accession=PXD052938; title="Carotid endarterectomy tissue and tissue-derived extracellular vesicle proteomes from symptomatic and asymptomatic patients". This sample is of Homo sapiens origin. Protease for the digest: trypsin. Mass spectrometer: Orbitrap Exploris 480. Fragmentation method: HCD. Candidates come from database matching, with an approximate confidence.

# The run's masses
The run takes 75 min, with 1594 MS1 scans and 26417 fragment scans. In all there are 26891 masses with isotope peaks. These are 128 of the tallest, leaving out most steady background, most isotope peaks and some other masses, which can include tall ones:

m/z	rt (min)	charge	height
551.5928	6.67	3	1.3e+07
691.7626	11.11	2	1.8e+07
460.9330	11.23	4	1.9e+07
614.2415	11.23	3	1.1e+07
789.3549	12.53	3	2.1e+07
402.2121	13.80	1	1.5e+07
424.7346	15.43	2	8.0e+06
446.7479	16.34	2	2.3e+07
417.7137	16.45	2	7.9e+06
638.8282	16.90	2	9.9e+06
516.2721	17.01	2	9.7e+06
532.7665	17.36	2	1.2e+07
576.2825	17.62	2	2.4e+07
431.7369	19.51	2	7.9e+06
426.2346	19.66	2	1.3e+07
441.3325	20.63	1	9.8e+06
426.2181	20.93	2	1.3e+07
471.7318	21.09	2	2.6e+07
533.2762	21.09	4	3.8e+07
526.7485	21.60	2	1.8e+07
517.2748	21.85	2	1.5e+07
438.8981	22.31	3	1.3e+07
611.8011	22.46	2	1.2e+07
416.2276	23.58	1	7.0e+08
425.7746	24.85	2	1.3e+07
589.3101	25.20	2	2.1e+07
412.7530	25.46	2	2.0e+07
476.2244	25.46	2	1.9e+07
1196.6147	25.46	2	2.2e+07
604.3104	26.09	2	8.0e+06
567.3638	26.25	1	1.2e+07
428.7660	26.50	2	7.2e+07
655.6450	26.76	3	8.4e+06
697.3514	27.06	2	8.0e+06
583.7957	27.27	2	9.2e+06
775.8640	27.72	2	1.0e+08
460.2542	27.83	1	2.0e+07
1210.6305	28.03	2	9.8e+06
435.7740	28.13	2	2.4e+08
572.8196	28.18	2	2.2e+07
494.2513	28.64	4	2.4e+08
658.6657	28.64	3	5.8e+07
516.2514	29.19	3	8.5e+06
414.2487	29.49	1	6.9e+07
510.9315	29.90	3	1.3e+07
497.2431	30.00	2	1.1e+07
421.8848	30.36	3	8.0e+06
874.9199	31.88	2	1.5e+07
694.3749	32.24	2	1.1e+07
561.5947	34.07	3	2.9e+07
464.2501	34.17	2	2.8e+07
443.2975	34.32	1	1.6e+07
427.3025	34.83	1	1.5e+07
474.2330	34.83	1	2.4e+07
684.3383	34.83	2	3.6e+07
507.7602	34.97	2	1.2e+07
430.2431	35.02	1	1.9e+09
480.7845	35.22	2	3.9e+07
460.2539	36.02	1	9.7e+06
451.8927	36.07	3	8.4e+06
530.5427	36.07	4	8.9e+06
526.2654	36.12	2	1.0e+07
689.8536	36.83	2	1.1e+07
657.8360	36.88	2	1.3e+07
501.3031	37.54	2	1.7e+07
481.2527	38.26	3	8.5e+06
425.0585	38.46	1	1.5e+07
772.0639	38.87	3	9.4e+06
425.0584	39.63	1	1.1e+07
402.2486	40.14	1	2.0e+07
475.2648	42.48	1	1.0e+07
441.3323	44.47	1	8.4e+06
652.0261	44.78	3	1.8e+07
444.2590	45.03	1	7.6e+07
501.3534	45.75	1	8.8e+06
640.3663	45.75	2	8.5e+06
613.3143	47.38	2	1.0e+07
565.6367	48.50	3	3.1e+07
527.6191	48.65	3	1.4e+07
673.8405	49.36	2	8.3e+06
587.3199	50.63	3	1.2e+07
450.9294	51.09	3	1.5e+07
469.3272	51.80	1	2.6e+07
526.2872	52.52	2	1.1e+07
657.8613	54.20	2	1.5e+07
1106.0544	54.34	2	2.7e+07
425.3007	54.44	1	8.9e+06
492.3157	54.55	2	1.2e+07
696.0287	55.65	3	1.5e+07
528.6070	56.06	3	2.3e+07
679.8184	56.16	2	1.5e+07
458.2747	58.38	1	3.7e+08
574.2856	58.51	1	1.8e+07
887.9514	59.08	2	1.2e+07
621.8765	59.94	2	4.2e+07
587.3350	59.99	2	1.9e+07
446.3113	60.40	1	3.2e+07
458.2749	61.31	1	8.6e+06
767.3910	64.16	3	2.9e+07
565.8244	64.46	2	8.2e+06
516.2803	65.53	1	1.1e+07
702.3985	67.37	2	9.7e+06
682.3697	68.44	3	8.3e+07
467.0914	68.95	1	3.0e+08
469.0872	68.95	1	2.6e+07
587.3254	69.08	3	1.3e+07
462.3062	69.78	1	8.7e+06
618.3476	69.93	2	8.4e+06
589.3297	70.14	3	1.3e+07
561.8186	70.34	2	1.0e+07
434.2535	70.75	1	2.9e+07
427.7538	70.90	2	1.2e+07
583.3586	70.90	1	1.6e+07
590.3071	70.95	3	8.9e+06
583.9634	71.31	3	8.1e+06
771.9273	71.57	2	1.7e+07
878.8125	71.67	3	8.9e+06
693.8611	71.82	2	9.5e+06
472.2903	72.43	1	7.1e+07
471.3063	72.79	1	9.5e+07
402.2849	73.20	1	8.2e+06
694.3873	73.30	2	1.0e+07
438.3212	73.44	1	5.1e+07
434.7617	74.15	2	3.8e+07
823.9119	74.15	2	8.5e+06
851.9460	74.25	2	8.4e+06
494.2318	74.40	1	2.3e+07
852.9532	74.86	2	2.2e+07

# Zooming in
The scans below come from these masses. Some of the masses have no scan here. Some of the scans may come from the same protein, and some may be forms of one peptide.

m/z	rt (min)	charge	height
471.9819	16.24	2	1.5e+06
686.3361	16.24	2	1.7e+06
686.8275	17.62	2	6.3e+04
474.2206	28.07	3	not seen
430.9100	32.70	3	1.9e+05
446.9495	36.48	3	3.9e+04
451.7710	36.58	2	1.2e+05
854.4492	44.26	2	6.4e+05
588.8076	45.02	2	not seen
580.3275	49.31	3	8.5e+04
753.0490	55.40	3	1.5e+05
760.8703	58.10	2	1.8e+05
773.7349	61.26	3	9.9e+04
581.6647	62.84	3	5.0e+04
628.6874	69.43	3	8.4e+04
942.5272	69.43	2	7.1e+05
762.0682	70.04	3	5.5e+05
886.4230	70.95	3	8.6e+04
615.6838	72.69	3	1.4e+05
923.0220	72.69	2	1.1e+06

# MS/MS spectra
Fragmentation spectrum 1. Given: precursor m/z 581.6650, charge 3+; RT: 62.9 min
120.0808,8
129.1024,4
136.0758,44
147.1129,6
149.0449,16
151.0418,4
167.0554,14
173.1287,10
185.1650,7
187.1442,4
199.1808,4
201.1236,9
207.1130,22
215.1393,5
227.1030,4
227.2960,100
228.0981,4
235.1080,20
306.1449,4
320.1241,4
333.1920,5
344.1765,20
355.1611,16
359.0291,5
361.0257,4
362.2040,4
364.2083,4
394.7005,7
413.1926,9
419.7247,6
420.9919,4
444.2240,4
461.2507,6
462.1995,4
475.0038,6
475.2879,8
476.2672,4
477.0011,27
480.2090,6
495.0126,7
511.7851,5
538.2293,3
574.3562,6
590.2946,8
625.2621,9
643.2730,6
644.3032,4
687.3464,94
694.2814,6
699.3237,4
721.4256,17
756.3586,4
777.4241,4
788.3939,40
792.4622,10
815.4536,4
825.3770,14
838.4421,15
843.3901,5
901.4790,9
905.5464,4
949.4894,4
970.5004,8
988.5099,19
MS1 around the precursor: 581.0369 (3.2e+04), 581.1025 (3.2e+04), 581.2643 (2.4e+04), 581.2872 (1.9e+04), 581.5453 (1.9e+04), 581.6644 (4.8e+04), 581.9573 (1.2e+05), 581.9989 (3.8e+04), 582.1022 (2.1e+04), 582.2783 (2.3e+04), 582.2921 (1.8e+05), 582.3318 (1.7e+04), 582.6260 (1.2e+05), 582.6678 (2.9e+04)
ID: LDQRVPQ(deam)IAFVITGGK
Match confidence: low, 50%
Other contenders: LDQ(deam)RVPQIAFVITGGK - very low, 35%
The doubt is over which residue is modified.
Explained peaks (top candidate): imm(F) = 120.0808; y1-H2O = 129.1024; y1 = 147.1129; a2 = 201.1236; y4 = 362.2040; b7^2+ = 419.7247; y5 = 475.2879; b8^2+ = 476.2672; b9^2+ = 511.7851; y6 = 574.3562; y7 = 721.4256; y8 = 792.4622; y15^2+ = 815.4536; b7 = 838.4421; y9 = 905.5464

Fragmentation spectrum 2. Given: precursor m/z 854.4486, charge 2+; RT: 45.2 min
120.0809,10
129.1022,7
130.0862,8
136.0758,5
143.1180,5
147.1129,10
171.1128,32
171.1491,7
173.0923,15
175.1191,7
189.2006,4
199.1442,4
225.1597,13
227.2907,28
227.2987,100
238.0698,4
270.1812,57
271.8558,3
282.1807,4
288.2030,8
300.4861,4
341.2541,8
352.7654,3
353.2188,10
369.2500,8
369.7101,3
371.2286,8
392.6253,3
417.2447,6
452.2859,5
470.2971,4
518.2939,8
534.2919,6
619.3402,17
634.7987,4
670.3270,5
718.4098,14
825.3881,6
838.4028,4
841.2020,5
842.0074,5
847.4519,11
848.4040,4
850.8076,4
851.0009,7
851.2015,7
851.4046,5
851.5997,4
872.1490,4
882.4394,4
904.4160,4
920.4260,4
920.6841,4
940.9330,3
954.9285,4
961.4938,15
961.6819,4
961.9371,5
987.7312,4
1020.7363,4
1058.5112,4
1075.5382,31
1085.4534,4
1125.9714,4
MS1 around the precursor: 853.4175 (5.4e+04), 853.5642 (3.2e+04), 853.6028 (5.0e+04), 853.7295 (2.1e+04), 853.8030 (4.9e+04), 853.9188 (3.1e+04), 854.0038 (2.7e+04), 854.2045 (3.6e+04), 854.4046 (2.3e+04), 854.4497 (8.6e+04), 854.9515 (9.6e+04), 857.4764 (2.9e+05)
ID: VAVVTYNNEVTTEIR
Match confidence: very high, 99%
Explained peaks: imm(Y) = 136.0758; a2 = 143.1180; b2 = 171.1128; y1 = 175.1191; b3 = 270.1812; y2 = 288.2030; a4 = 341.2541; b4 = 369.2500; internal AVVT = 371.2286; y3 = 417.2447; b5-H2O = 452.2859; b5 = 470.2971; y4 = 518.2939; y5 = 619.3402; y11^2+ = 670.3270; y6 = 718.4098; y7 = 847.4519; y8 = 961.4938; y9-NH3 = 1058.5112; y9 = 1075.5382

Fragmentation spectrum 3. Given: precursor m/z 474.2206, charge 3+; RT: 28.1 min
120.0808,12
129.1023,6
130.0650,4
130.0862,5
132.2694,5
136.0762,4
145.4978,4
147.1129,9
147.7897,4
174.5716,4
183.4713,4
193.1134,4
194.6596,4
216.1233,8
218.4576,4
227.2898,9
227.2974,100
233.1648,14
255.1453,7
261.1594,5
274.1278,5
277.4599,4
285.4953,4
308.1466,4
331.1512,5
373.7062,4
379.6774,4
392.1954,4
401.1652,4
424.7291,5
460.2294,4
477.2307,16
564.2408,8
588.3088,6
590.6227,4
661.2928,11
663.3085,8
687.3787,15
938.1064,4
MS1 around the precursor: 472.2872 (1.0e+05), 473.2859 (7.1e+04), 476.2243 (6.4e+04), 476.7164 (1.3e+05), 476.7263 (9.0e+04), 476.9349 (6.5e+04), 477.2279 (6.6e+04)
ID: DYREPPWSENK
Match confidence: very high, 99%
Explained peaks: y1-H2O = 129.1023; y1-NH3 = 130.0862; imm(Y) = 136.0762; y1 = 147.1129; y2 = 261.1594; b5^2+ = 331.1512; b6^2+ = 379.6774; y4 = 477.2307; b4 = 564.2408; b5 = 661.2928; y5 = 663.3085

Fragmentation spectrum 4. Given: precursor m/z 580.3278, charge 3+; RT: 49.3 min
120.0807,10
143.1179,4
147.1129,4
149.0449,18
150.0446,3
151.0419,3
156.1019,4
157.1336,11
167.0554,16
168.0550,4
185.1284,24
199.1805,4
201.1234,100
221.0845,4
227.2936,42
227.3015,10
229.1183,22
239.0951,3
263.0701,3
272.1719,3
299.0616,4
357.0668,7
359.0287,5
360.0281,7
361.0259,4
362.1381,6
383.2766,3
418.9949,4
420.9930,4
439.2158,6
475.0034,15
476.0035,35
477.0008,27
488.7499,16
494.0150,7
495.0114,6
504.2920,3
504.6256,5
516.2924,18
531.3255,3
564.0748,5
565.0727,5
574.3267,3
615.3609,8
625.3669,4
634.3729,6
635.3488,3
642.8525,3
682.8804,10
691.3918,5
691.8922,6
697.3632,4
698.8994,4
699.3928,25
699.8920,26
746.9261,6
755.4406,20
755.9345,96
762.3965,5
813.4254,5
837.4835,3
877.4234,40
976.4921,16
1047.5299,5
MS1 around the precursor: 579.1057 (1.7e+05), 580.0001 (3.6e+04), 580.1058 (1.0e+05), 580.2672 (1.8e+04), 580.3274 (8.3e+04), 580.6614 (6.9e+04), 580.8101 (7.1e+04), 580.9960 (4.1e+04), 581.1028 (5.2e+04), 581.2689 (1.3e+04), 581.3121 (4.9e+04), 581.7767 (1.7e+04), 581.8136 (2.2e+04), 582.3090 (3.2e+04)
ID: DILLRPELEELRN(deam)K
Match confidence: low, 40%
Explained peaks: y1 = 147.1129; a2 = 201.1234; b2 = 229.1183; internal LLR = 383.2766; y12^3+ = 504.2920; y12^3+ isotope = 504.6256; y4 = 531.3255; precursor-H2O^3+ = 574.3267; y10^2+ = 642.8525; y11^2+ = 699.3928; y11^2+ isotope = 699.8920; y12-H2O^2+ = 746.9261; y12^2+ = 755.9345; b7 = 837.4835

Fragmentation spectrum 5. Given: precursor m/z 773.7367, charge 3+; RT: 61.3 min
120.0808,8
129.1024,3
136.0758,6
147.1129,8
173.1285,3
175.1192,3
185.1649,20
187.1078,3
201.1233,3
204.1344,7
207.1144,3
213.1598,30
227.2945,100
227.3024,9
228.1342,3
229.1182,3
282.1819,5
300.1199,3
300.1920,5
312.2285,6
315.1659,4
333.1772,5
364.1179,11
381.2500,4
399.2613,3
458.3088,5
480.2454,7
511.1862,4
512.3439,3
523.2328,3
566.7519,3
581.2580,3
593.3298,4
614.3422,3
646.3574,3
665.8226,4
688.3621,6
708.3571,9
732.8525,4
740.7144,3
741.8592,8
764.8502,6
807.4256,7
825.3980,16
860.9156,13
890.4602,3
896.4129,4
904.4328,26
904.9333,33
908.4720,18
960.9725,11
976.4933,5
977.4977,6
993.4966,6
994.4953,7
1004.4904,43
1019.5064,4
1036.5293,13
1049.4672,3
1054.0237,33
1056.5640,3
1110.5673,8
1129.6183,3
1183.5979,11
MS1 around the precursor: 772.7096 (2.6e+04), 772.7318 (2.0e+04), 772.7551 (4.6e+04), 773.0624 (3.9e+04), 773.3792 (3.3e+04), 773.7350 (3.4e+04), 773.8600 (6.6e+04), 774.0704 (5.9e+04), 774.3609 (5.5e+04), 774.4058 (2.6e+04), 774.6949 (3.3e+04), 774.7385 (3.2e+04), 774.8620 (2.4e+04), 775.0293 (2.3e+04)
ID: VLVSLSAGGRDEGNYLDDALVR
Match confidence: high, 90%
Explained peaks: imm(Y) = 136.0758; y1 = 175.1192; a2 = 185.1649; b2 = 213.1598; internal LVS-H2O = 282.1819; internal LVS = 300.1920; b3 = 312.2285; b4-H2O = 381.2500; b4 = 399.2613; y4 = 458.3088; b5 = 512.3439; y6 = 688.3621; y21^3+ = 740.7144; b16-H2O^2+ = 807.4256; y15^2+ = 825.3980; y16^2+ = 860.9156; y17^2+ = 904.4328; y17^2+ isotope = 904.9333; y18^2+ = 960.9725; y19^2+ = 1004.4904; y20^2+ = 1054.0237; y21^2+ = 1110.5673
Probable co-eluting peptide: TDM(ox)FQTVDLFEGK (2+), giving y1 = 147.1129; y2 = 204.1344; y3 = 333.1772; b3 = 364.1179; y4 = 480.2454; b4 = 511.1862; y5 = 593.3298; y6 = 708.3571; y8 = 908.4720; y9 = 1036.5293; y10 = 1183.5979

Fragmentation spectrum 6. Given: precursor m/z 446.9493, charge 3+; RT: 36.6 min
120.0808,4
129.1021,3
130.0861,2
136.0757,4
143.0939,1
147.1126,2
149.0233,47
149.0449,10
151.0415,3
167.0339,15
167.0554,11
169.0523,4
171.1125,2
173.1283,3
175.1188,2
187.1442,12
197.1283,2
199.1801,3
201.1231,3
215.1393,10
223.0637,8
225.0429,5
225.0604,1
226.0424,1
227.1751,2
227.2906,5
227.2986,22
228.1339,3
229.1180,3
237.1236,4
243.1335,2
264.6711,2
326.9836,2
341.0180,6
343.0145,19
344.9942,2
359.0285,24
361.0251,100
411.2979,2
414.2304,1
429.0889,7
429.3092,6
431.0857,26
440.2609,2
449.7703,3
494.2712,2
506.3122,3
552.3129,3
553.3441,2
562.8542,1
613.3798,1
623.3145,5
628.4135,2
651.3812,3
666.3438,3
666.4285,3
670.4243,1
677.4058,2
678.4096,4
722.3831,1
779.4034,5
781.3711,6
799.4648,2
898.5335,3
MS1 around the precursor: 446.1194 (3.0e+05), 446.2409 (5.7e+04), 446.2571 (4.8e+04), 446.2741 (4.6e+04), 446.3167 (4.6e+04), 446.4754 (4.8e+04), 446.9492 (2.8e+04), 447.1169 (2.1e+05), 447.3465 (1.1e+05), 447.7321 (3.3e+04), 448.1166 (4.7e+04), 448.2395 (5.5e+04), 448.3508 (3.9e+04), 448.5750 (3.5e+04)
ID: LTLIVEGKPQIK
Match confidence: high, 90%
Explained peaks: y1-H2O = 129.1021; y1-NH3 = 130.0861; y1 = 147.1126; a2 = 187.1442; b2-H2O = 197.1283; b2 = 215.1393; y8^2+ = 449.7703; y9^2+ = 506.3122; y10^2+ = 562.8542; y11^2+ = 613.3798; y6 = 670.4243; y7 = 799.4648; y8 = 898.5335

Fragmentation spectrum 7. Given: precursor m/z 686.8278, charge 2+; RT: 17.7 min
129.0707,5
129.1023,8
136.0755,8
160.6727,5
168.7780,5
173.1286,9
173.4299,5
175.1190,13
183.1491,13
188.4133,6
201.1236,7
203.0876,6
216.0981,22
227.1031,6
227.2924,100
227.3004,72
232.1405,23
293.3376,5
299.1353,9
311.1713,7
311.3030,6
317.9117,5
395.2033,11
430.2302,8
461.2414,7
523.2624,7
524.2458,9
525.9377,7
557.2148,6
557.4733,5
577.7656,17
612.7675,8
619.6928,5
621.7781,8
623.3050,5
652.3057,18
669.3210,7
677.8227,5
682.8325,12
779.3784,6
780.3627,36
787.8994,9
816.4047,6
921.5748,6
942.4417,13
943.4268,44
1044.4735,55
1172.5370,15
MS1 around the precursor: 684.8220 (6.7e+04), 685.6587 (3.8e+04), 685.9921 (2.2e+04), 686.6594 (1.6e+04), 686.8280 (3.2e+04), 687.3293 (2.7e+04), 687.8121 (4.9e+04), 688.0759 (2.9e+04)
ID: ISQTYQQ(deam)QYGR
Match confidence: low, 60%
Other contenders: ISQTYQQQ(deam)YGR - low, 40%
The doubt is over which residue is modified.
Explained peaks (top candidate): imm(Y) = 136.0755; a2 = 173.1286; y1 = 175.1190; b2 = 201.1236; internal SQ = 216.0981; y2 = 232.1405; b3-H2O = 311.1713; y3 = 395.2033; b4 = 430.2302; y4 = 523.2624; y9-H2O^2+ = 577.7656; y10-NH3^2+ = 621.7781; y5 = 652.3057; precursor-H2O^2+ = 677.8227; y6 = 780.3627; y7 = 943.4268; y8 = 1044.4735; y9 = 1172.5370

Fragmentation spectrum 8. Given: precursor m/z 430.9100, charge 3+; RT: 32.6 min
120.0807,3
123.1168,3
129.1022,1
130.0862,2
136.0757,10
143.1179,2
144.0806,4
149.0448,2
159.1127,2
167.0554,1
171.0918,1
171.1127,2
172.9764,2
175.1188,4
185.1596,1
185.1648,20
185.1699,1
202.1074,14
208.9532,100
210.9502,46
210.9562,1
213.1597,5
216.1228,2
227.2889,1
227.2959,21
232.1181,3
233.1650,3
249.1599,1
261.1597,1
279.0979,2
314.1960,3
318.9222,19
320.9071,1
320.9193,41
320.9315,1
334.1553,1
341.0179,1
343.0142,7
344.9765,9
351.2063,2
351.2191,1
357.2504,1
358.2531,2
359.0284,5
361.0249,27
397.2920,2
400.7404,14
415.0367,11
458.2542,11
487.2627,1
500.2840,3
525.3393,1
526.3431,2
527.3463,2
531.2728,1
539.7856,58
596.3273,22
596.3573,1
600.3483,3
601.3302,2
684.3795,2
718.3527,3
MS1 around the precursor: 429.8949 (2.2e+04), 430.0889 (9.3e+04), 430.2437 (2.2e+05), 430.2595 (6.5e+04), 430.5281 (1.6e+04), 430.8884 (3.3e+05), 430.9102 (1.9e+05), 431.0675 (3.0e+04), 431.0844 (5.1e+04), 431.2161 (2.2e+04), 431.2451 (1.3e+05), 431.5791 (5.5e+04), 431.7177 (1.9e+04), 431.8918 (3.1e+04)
ID: VLYDVQELRR
Match confidence: very high, 99%
Explained peaks: imm(Y) = 136.0757; y1 = 175.1188; a2 = 185.1648; b2 = 213.1597; y2-NH3 = 314.1960; y5^2+ = 351.2063; y6^2+ = 400.7404; y7^2+ = 458.2542; y8-NH3^2+ = 531.2728; y8^2+ = 539.7856; y9^2+ = 596.3273; y5-NH3 = 684.3795

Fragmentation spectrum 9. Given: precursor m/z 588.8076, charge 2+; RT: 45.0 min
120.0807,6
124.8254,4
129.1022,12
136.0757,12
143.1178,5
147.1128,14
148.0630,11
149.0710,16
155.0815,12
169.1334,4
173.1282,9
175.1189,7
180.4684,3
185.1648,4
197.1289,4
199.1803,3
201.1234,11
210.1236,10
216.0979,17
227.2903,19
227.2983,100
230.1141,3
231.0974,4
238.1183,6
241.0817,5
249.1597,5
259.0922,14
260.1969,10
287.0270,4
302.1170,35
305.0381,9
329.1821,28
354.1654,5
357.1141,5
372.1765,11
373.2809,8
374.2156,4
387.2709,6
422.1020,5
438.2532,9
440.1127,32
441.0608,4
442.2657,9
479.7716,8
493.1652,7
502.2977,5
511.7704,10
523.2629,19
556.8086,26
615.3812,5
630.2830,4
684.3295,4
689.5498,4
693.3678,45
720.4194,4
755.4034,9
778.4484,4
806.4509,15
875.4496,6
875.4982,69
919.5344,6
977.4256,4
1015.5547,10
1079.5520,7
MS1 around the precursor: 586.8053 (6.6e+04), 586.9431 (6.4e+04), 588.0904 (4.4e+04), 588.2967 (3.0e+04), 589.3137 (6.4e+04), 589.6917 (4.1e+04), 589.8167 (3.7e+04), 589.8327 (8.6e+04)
ID: PGM(ox)PYLDIVR
Match confidence: very high, 99%
Explained peaks: imm(Y) = 136.0757; b2 = 155.0815; y1 = 175.1189; b3-CH4SO = 238.1183; b3 = 302.1170; y3 = 387.2709; y7^2+ = 438.2532; y8-CH4SO^2+ = 479.7716; y4 = 502.2977; y8^2+ = 511.7704; precursor-CH4SO^2+ = 556.8086; y5 = 615.3812; y6 = 778.4484; y7 = 875.4982; y9-CH4SO = 1015.5547; y9 = 1079.5520

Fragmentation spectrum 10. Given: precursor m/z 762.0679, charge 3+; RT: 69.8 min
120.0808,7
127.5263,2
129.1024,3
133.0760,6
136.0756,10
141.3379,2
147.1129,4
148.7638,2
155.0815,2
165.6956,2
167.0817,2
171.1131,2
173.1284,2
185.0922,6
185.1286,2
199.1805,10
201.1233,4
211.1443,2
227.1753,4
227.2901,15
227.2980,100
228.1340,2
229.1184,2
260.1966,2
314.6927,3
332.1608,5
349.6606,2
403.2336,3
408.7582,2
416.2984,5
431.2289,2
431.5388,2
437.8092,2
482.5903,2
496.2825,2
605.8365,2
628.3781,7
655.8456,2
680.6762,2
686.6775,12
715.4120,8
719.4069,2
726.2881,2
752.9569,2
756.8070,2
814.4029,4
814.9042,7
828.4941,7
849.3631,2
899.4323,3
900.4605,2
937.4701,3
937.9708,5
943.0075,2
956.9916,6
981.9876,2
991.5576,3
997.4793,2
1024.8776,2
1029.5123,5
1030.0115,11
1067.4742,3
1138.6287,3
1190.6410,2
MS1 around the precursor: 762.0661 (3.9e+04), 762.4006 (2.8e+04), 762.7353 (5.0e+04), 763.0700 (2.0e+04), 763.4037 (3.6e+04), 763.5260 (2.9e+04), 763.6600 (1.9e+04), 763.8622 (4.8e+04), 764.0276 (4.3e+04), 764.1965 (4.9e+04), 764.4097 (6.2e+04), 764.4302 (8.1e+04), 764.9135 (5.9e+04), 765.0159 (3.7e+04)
ID: LLPSFVSSEN(deam)AFYLSPDIRK
Match confidence: high, 90%
Explained peaks: imm(F) = 120.0808; y1-H2O = 129.1024; imm(Y) = 136.0756; y1 = 147.1129; a2 = 199.1805; b2 = 227.1753; y5^2+ = 314.6927; internal PSF = 332.1608; y3 = 416.2984; internal PSFV = 431.2289; y8^2+ = 496.2825; y5 = 628.3781; y18^3+ = 686.6775; y6 = 715.4120; y14^2+ = 814.4029; y14^2+ isotope = 814.9042; y7 = 828.4941; y16^2+ = 937.4701; y16^2+ isotope = 937.9708; y8 = 991.5576; y18^2+ = 1029.5123; y18^2+ isotope = 1030.0115; y9 = 1138.6287

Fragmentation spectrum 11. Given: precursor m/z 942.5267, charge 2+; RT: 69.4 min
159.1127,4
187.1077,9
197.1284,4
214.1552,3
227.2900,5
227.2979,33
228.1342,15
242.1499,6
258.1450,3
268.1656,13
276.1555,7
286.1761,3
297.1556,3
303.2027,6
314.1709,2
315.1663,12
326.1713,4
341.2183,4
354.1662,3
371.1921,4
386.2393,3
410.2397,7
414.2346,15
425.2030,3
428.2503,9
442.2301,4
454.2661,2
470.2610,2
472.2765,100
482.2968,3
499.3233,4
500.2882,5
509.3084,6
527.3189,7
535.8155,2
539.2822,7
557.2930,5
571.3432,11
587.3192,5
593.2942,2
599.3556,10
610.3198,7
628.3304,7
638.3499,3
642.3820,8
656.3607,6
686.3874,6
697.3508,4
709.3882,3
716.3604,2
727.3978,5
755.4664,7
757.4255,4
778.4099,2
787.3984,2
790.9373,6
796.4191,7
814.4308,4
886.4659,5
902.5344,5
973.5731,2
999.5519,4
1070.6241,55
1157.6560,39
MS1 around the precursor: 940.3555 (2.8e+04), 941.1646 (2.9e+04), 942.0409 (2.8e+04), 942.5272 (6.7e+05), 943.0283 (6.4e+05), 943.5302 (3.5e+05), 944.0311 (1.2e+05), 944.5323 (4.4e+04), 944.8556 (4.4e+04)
ID: VSVQLEASPAFLAVPVEK
Match confidence: very high, 99%
Explained peaks: a2 = 159.1127; b2 = 187.1077; internal VP = 197.1284; internal QL-CO = 214.1552; internal VQ = 228.1342; internal QL = 242.1499; y2-H2O = 258.1450; b3-H2O = 268.1656; y2 = 276.1555; b3 = 286.1761; internal SVQ-H2O = 297.1556; internal LEA = 314.1709; internal SVQ = 315.1663; internal PVE = 326.1713; internal VQL = 341.2183; internal QLE = 371.1921; a4 = 386.2393; b4 = 414.2346; internal SVQL = 428.2503; internal QLEA = 442.2301; y4-H2O = 454.2661; internal VQLE = 470.2610; y4 = 472.2765; a5 = 499.3233; internal PAFLA = 500.2882; b5-H2O = 509.3084; b5 = 527.3189; y10^2+ = 535.8155; y5 = 571.3432; internal PAFLAV = 599.3556; b6-H2O = 638.3499; y6 = 642.3820; b6 = 656.3607; b7-H2O = 709.3882; b7 = 727.3978; y7 = 755.4664; y15-H2O^2+ = 790.9373; b8-H2O = 796.4191; b8 = 814.4308; y8 = 902.5344; y9 = 973.5731; y10 = 1070.6241; y11 = 1157.6560

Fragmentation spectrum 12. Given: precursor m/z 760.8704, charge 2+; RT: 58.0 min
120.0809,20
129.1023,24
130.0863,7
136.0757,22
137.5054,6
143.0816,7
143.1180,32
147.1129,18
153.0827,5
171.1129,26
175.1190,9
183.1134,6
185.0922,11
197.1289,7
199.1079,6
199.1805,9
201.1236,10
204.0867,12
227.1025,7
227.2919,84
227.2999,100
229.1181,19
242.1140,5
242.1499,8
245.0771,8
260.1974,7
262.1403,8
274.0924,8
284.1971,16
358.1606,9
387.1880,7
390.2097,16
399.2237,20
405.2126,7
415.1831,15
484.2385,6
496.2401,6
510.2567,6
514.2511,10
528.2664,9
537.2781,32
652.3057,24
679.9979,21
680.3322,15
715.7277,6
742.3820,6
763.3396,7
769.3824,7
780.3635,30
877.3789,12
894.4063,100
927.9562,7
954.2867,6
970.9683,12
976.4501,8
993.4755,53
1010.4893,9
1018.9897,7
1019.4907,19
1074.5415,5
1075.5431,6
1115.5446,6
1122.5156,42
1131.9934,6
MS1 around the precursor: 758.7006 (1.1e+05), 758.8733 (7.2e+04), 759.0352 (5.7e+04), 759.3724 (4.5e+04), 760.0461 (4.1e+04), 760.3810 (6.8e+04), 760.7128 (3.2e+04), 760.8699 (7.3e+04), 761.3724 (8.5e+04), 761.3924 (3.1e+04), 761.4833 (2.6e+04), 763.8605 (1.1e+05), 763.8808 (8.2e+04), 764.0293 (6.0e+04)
ID: GLIDEVNQDFTNR
Match confidence: very high, 99%
Explained peaks: imm(F) = 120.0809; a2 = 143.1180; b2 = 171.1129; y1 = 175.1190; internal ID-CO = 201.1236; internal ID = 229.1181; internal DE = 245.0771; b3 = 284.1971; internal IDE = 358.1606; y3 = 390.2097; b4 = 399.2237; b5-H2O = 510.2567; b5 = 528.2664; y4 = 537.2781; y5 = 652.3057; y6-NH3 = 763.3396; y6 = 780.3635; y7-NH3 = 877.3789; y7 = 894.4063; y8-NH3 = 976.4501; y8 = 993.4755; y9 = 1122.5156

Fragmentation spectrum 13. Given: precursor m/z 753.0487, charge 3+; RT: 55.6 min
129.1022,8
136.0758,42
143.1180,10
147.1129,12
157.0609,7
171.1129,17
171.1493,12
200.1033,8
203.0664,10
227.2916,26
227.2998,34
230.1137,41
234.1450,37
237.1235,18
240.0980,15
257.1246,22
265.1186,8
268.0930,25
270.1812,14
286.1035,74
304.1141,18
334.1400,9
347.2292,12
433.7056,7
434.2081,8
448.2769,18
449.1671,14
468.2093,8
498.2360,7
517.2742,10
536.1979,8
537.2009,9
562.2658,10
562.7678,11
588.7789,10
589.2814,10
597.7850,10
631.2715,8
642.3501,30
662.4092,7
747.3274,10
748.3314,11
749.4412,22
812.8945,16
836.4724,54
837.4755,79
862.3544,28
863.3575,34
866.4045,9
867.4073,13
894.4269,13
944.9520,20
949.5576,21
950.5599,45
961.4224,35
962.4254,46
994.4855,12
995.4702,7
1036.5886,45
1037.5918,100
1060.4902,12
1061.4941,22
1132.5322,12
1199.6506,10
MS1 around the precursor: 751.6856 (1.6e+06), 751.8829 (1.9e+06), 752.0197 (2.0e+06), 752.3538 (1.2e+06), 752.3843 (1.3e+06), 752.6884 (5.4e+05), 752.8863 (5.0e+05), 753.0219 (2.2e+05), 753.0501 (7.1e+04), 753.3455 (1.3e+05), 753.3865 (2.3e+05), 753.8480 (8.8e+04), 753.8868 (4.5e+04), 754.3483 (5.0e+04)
ID: VAVVTYNN(deam)EVTTEIRFADSK
Match confidence: low, 45%
Other contenders: VAVVTYN(deam)NEVTTEIRFADSK - low, 40%
The doubt is over which residue is modified.
Explained peaks (top candidate): y1-H2O = 129.1022; imm(Y) = 136.0758; a2 = 143.1180; y1 = 147.1129; b2 = 171.1129; y2 = 234.1450; b3 = 270.1812; y14^2+ = 812.8945; y15^2+ = 894.4269; y16^2+ = 944.9520; y17^2+ = 994.4855

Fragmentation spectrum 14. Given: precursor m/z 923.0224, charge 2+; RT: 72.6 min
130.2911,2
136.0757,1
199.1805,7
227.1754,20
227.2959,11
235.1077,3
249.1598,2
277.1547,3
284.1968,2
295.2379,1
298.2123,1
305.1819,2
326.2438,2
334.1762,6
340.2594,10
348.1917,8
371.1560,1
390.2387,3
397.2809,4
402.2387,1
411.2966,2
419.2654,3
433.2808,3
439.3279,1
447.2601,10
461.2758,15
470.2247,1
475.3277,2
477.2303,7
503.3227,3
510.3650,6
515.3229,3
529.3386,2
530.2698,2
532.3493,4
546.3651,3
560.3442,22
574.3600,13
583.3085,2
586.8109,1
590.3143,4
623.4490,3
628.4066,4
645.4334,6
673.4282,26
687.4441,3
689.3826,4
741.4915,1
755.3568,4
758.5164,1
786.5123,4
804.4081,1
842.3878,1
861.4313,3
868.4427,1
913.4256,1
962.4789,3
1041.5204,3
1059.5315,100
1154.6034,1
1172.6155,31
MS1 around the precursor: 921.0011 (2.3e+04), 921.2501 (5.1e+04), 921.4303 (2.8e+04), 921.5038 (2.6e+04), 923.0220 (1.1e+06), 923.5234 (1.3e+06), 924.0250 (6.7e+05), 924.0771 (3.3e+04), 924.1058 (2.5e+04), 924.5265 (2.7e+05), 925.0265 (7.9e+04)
ID: LLIYAVLPTGDVIGDSAK
Match confidence: very high, 99%
Explained peaks: imm(Y) = 136.0757; a2 = 199.1805; b2 = 227.1754; internal YA = 235.1077; internal IY-CO = 249.1598; internal IY = 277.1547; internal AVL = 284.1968; y3 = 305.1819; internal YAV = 334.1762; b3 = 340.2594; internal IYA = 348.1917; internal PTGD = 371.1560; internal LIY = 390.2387; internal IYAV = 447.2601; internal LIYA = 461.2758; internal PTGDV = 470.2247; a4 = 475.3277; y5 = 477.2303; b4 = 503.3227; y11^2+ = 530.2698; a5 = 546.3651; b5 = 574.3600; internal PTGDVI = 583.3085; y12^2+ = 586.8109; y6 = 590.3143; a6 = 645.4334; b6 = 673.4282; y7 = 689.3826; a7 = 758.5164; b7 = 786.5123; y8 = 804.4081; y9 = 861.4313; y10 = 962.4789; y11-H2O = 1041.5204; y11 = 1059.5315; y12-H2O = 1154.6034; y12 = 1172.6155

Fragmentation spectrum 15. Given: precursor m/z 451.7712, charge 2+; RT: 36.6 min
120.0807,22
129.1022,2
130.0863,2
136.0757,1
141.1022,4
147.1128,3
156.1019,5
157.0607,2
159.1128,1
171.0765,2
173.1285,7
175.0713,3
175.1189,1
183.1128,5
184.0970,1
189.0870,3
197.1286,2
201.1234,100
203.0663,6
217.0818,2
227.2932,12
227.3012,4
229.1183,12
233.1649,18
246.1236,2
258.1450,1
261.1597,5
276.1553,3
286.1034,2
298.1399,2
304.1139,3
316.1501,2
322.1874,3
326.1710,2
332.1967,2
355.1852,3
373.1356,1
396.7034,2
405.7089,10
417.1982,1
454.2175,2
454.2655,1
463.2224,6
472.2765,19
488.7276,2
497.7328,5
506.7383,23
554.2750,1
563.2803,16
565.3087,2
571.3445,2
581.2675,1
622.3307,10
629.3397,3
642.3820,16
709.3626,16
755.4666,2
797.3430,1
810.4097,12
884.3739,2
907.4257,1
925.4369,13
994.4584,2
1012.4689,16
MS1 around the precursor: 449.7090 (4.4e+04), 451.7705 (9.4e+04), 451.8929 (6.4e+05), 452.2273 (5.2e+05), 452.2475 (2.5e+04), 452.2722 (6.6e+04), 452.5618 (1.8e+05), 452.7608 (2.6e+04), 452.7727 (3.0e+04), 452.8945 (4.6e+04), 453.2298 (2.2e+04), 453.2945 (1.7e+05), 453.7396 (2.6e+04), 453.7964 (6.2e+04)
Against scan 11, the neutral mass is about 981.51 Da lighter. Shared peaks include that scan's y2, y4, y5, y6 and y7.
ID: FLAVPVEK
Match confidence: very high, 99%
Explained peaks: imm(F) = 120.0807; y1-H2O = 129.1022; y1-NH3 = 130.0863; y1 = 147.1128; a2 = 233.1649; y2-H2O = 258.1450; b2 = 261.1597; y2 = 276.1553; internal PVE = 326.1710; b3 = 332.1967; y4-H2O = 454.2655; y4 = 472.2765; y5 = 571.3445; y6 = 642.3820; y7 = 755.4666

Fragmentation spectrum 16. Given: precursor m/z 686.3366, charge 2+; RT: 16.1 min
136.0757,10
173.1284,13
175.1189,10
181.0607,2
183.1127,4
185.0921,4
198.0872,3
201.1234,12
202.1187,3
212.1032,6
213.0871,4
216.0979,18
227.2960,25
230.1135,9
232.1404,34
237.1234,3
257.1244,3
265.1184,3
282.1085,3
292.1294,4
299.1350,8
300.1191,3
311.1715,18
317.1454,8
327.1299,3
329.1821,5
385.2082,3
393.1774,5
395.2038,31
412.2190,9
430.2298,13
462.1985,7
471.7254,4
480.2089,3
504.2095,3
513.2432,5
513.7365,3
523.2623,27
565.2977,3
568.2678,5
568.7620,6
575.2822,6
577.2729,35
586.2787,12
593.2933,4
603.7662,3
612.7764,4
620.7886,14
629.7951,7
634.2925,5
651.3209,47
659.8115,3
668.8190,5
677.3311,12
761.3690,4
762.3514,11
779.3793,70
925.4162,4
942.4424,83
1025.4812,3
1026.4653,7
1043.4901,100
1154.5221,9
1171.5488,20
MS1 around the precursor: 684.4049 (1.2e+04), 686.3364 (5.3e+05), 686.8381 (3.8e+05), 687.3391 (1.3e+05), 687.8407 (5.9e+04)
ID: ISQTYQQQYGR
Match confidence: very high, 99%
Explained peaks: imm(Y) = 136.0757; a2 = 173.1284; y1 = 175.1189; b2-H2O = 183.1127; internal SQ-H2O = 198.0872; b2 = 201.1234; internal QT-CO = 202.1187; internal QT-H2O = 212.1032; internal SQ = 216.0979; internal QT = 230.1135; y2 = 232.1404; internal TY-CO = 237.1234; internal QQ = 257.1244; internal TY = 265.1184; internal YQ = 292.1294; internal SQT-H2O = 299.1350; b3-H2O = 311.1715; internal SQT = 317.1454; b3 = 329.1821; internal QTY = 393.1774; y3 = 395.2038; b4-H2O = 412.2190; b4 = 430.2298; y7^2+ = 471.7254; internal SQTY = 480.2089; y8-H2O^2+ = 513.2432; y8-NH3^2+ = 513.7365; y4 = 523.2623; a5 = 565.2977; b5-H2O = 575.2822; y9-H2O^2+ = 577.2729; y9^2+ = 586.2787; b5 = 593.2933; y10-H2O^2+ = 620.7886; y10^2+ = 629.7951; y5-NH3 = 634.2925; y5 = 651.3209; precursor-H2O^2+ = 677.3311; y6-NH3 = 762.3514; y6 = 779.3793; y7-NH3 = 925.4162; y7 = 942.4424; y8-H2O = 1025.4812; y8-NH3 = 1026.4653; y8 = 1043.4901; y9-NH3 = 1154.5221; y9 = 1171.5488

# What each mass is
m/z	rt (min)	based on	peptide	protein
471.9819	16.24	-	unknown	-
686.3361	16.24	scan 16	ISQTYQQQYGR	ANXA4
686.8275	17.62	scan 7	ISQTYQQ(deam)QYGR (site uncertain)	ANXA4
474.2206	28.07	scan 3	DYREPPWSENK	ANO1
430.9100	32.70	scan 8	VLYDVQELRR	ANXA4
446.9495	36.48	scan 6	LTLIVEGKPQIK	ALCAM
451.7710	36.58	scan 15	FLAVPVEK	A2M
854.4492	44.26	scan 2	VAVVTYNNEVTTEIR	COL6A3
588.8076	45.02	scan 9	PGM(ox)PYLDIVR	ALAD
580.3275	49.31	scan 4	DILLRPELEELRN(deam)K (only a guess)	CYB5R3, if the peptide is right
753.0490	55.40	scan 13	VAVVTYNN(deam)EVTTEIRFADSK (site uncertain)	COL6A3
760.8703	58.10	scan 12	GLIDEVNQDFTNR	FGA
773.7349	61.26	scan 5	VLVSLSAGGRDEGNYLDDALVR	ANXA4
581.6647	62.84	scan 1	LDQRVPQ(deam)IAFVITGGK (site uncertain)	COL6A3
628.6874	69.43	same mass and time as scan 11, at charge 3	VSVQLEASPAFLAVPVEK	A2M
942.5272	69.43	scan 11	VSVQLEASPAFLAVPVEK	A2M
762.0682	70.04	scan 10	LLPSFVSSEN(deam)AFYLSPDIRK	COL6A3
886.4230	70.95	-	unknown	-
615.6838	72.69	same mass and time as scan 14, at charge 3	LLIYAVLPTGDVIGDSAK	A2M
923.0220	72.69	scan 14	LLIYAVLPTGDVIGDSAK	A2M

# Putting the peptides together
- Scans 1, 2, 10 and 13: 4 peptides of Collagen alpha-3(VI) chain (COL6A3, P12111). These scans cover residues 1739-1754, 2445-2464 and 2815-2834 of its 3177 residues.
- Scans 5, 7, 8 and 16: 3 peptides of Annexin A4 (ANXA4, P09525). These scans cover residues 88-97, 124-134 and 151-172 of its 319 residues.
- Scans 11, 14 and 15: 3 peptides of Alpha-2-macroglobulin (A2M, P01023). These scans cover residues 540-557 and 824-841 of its 1474 residues.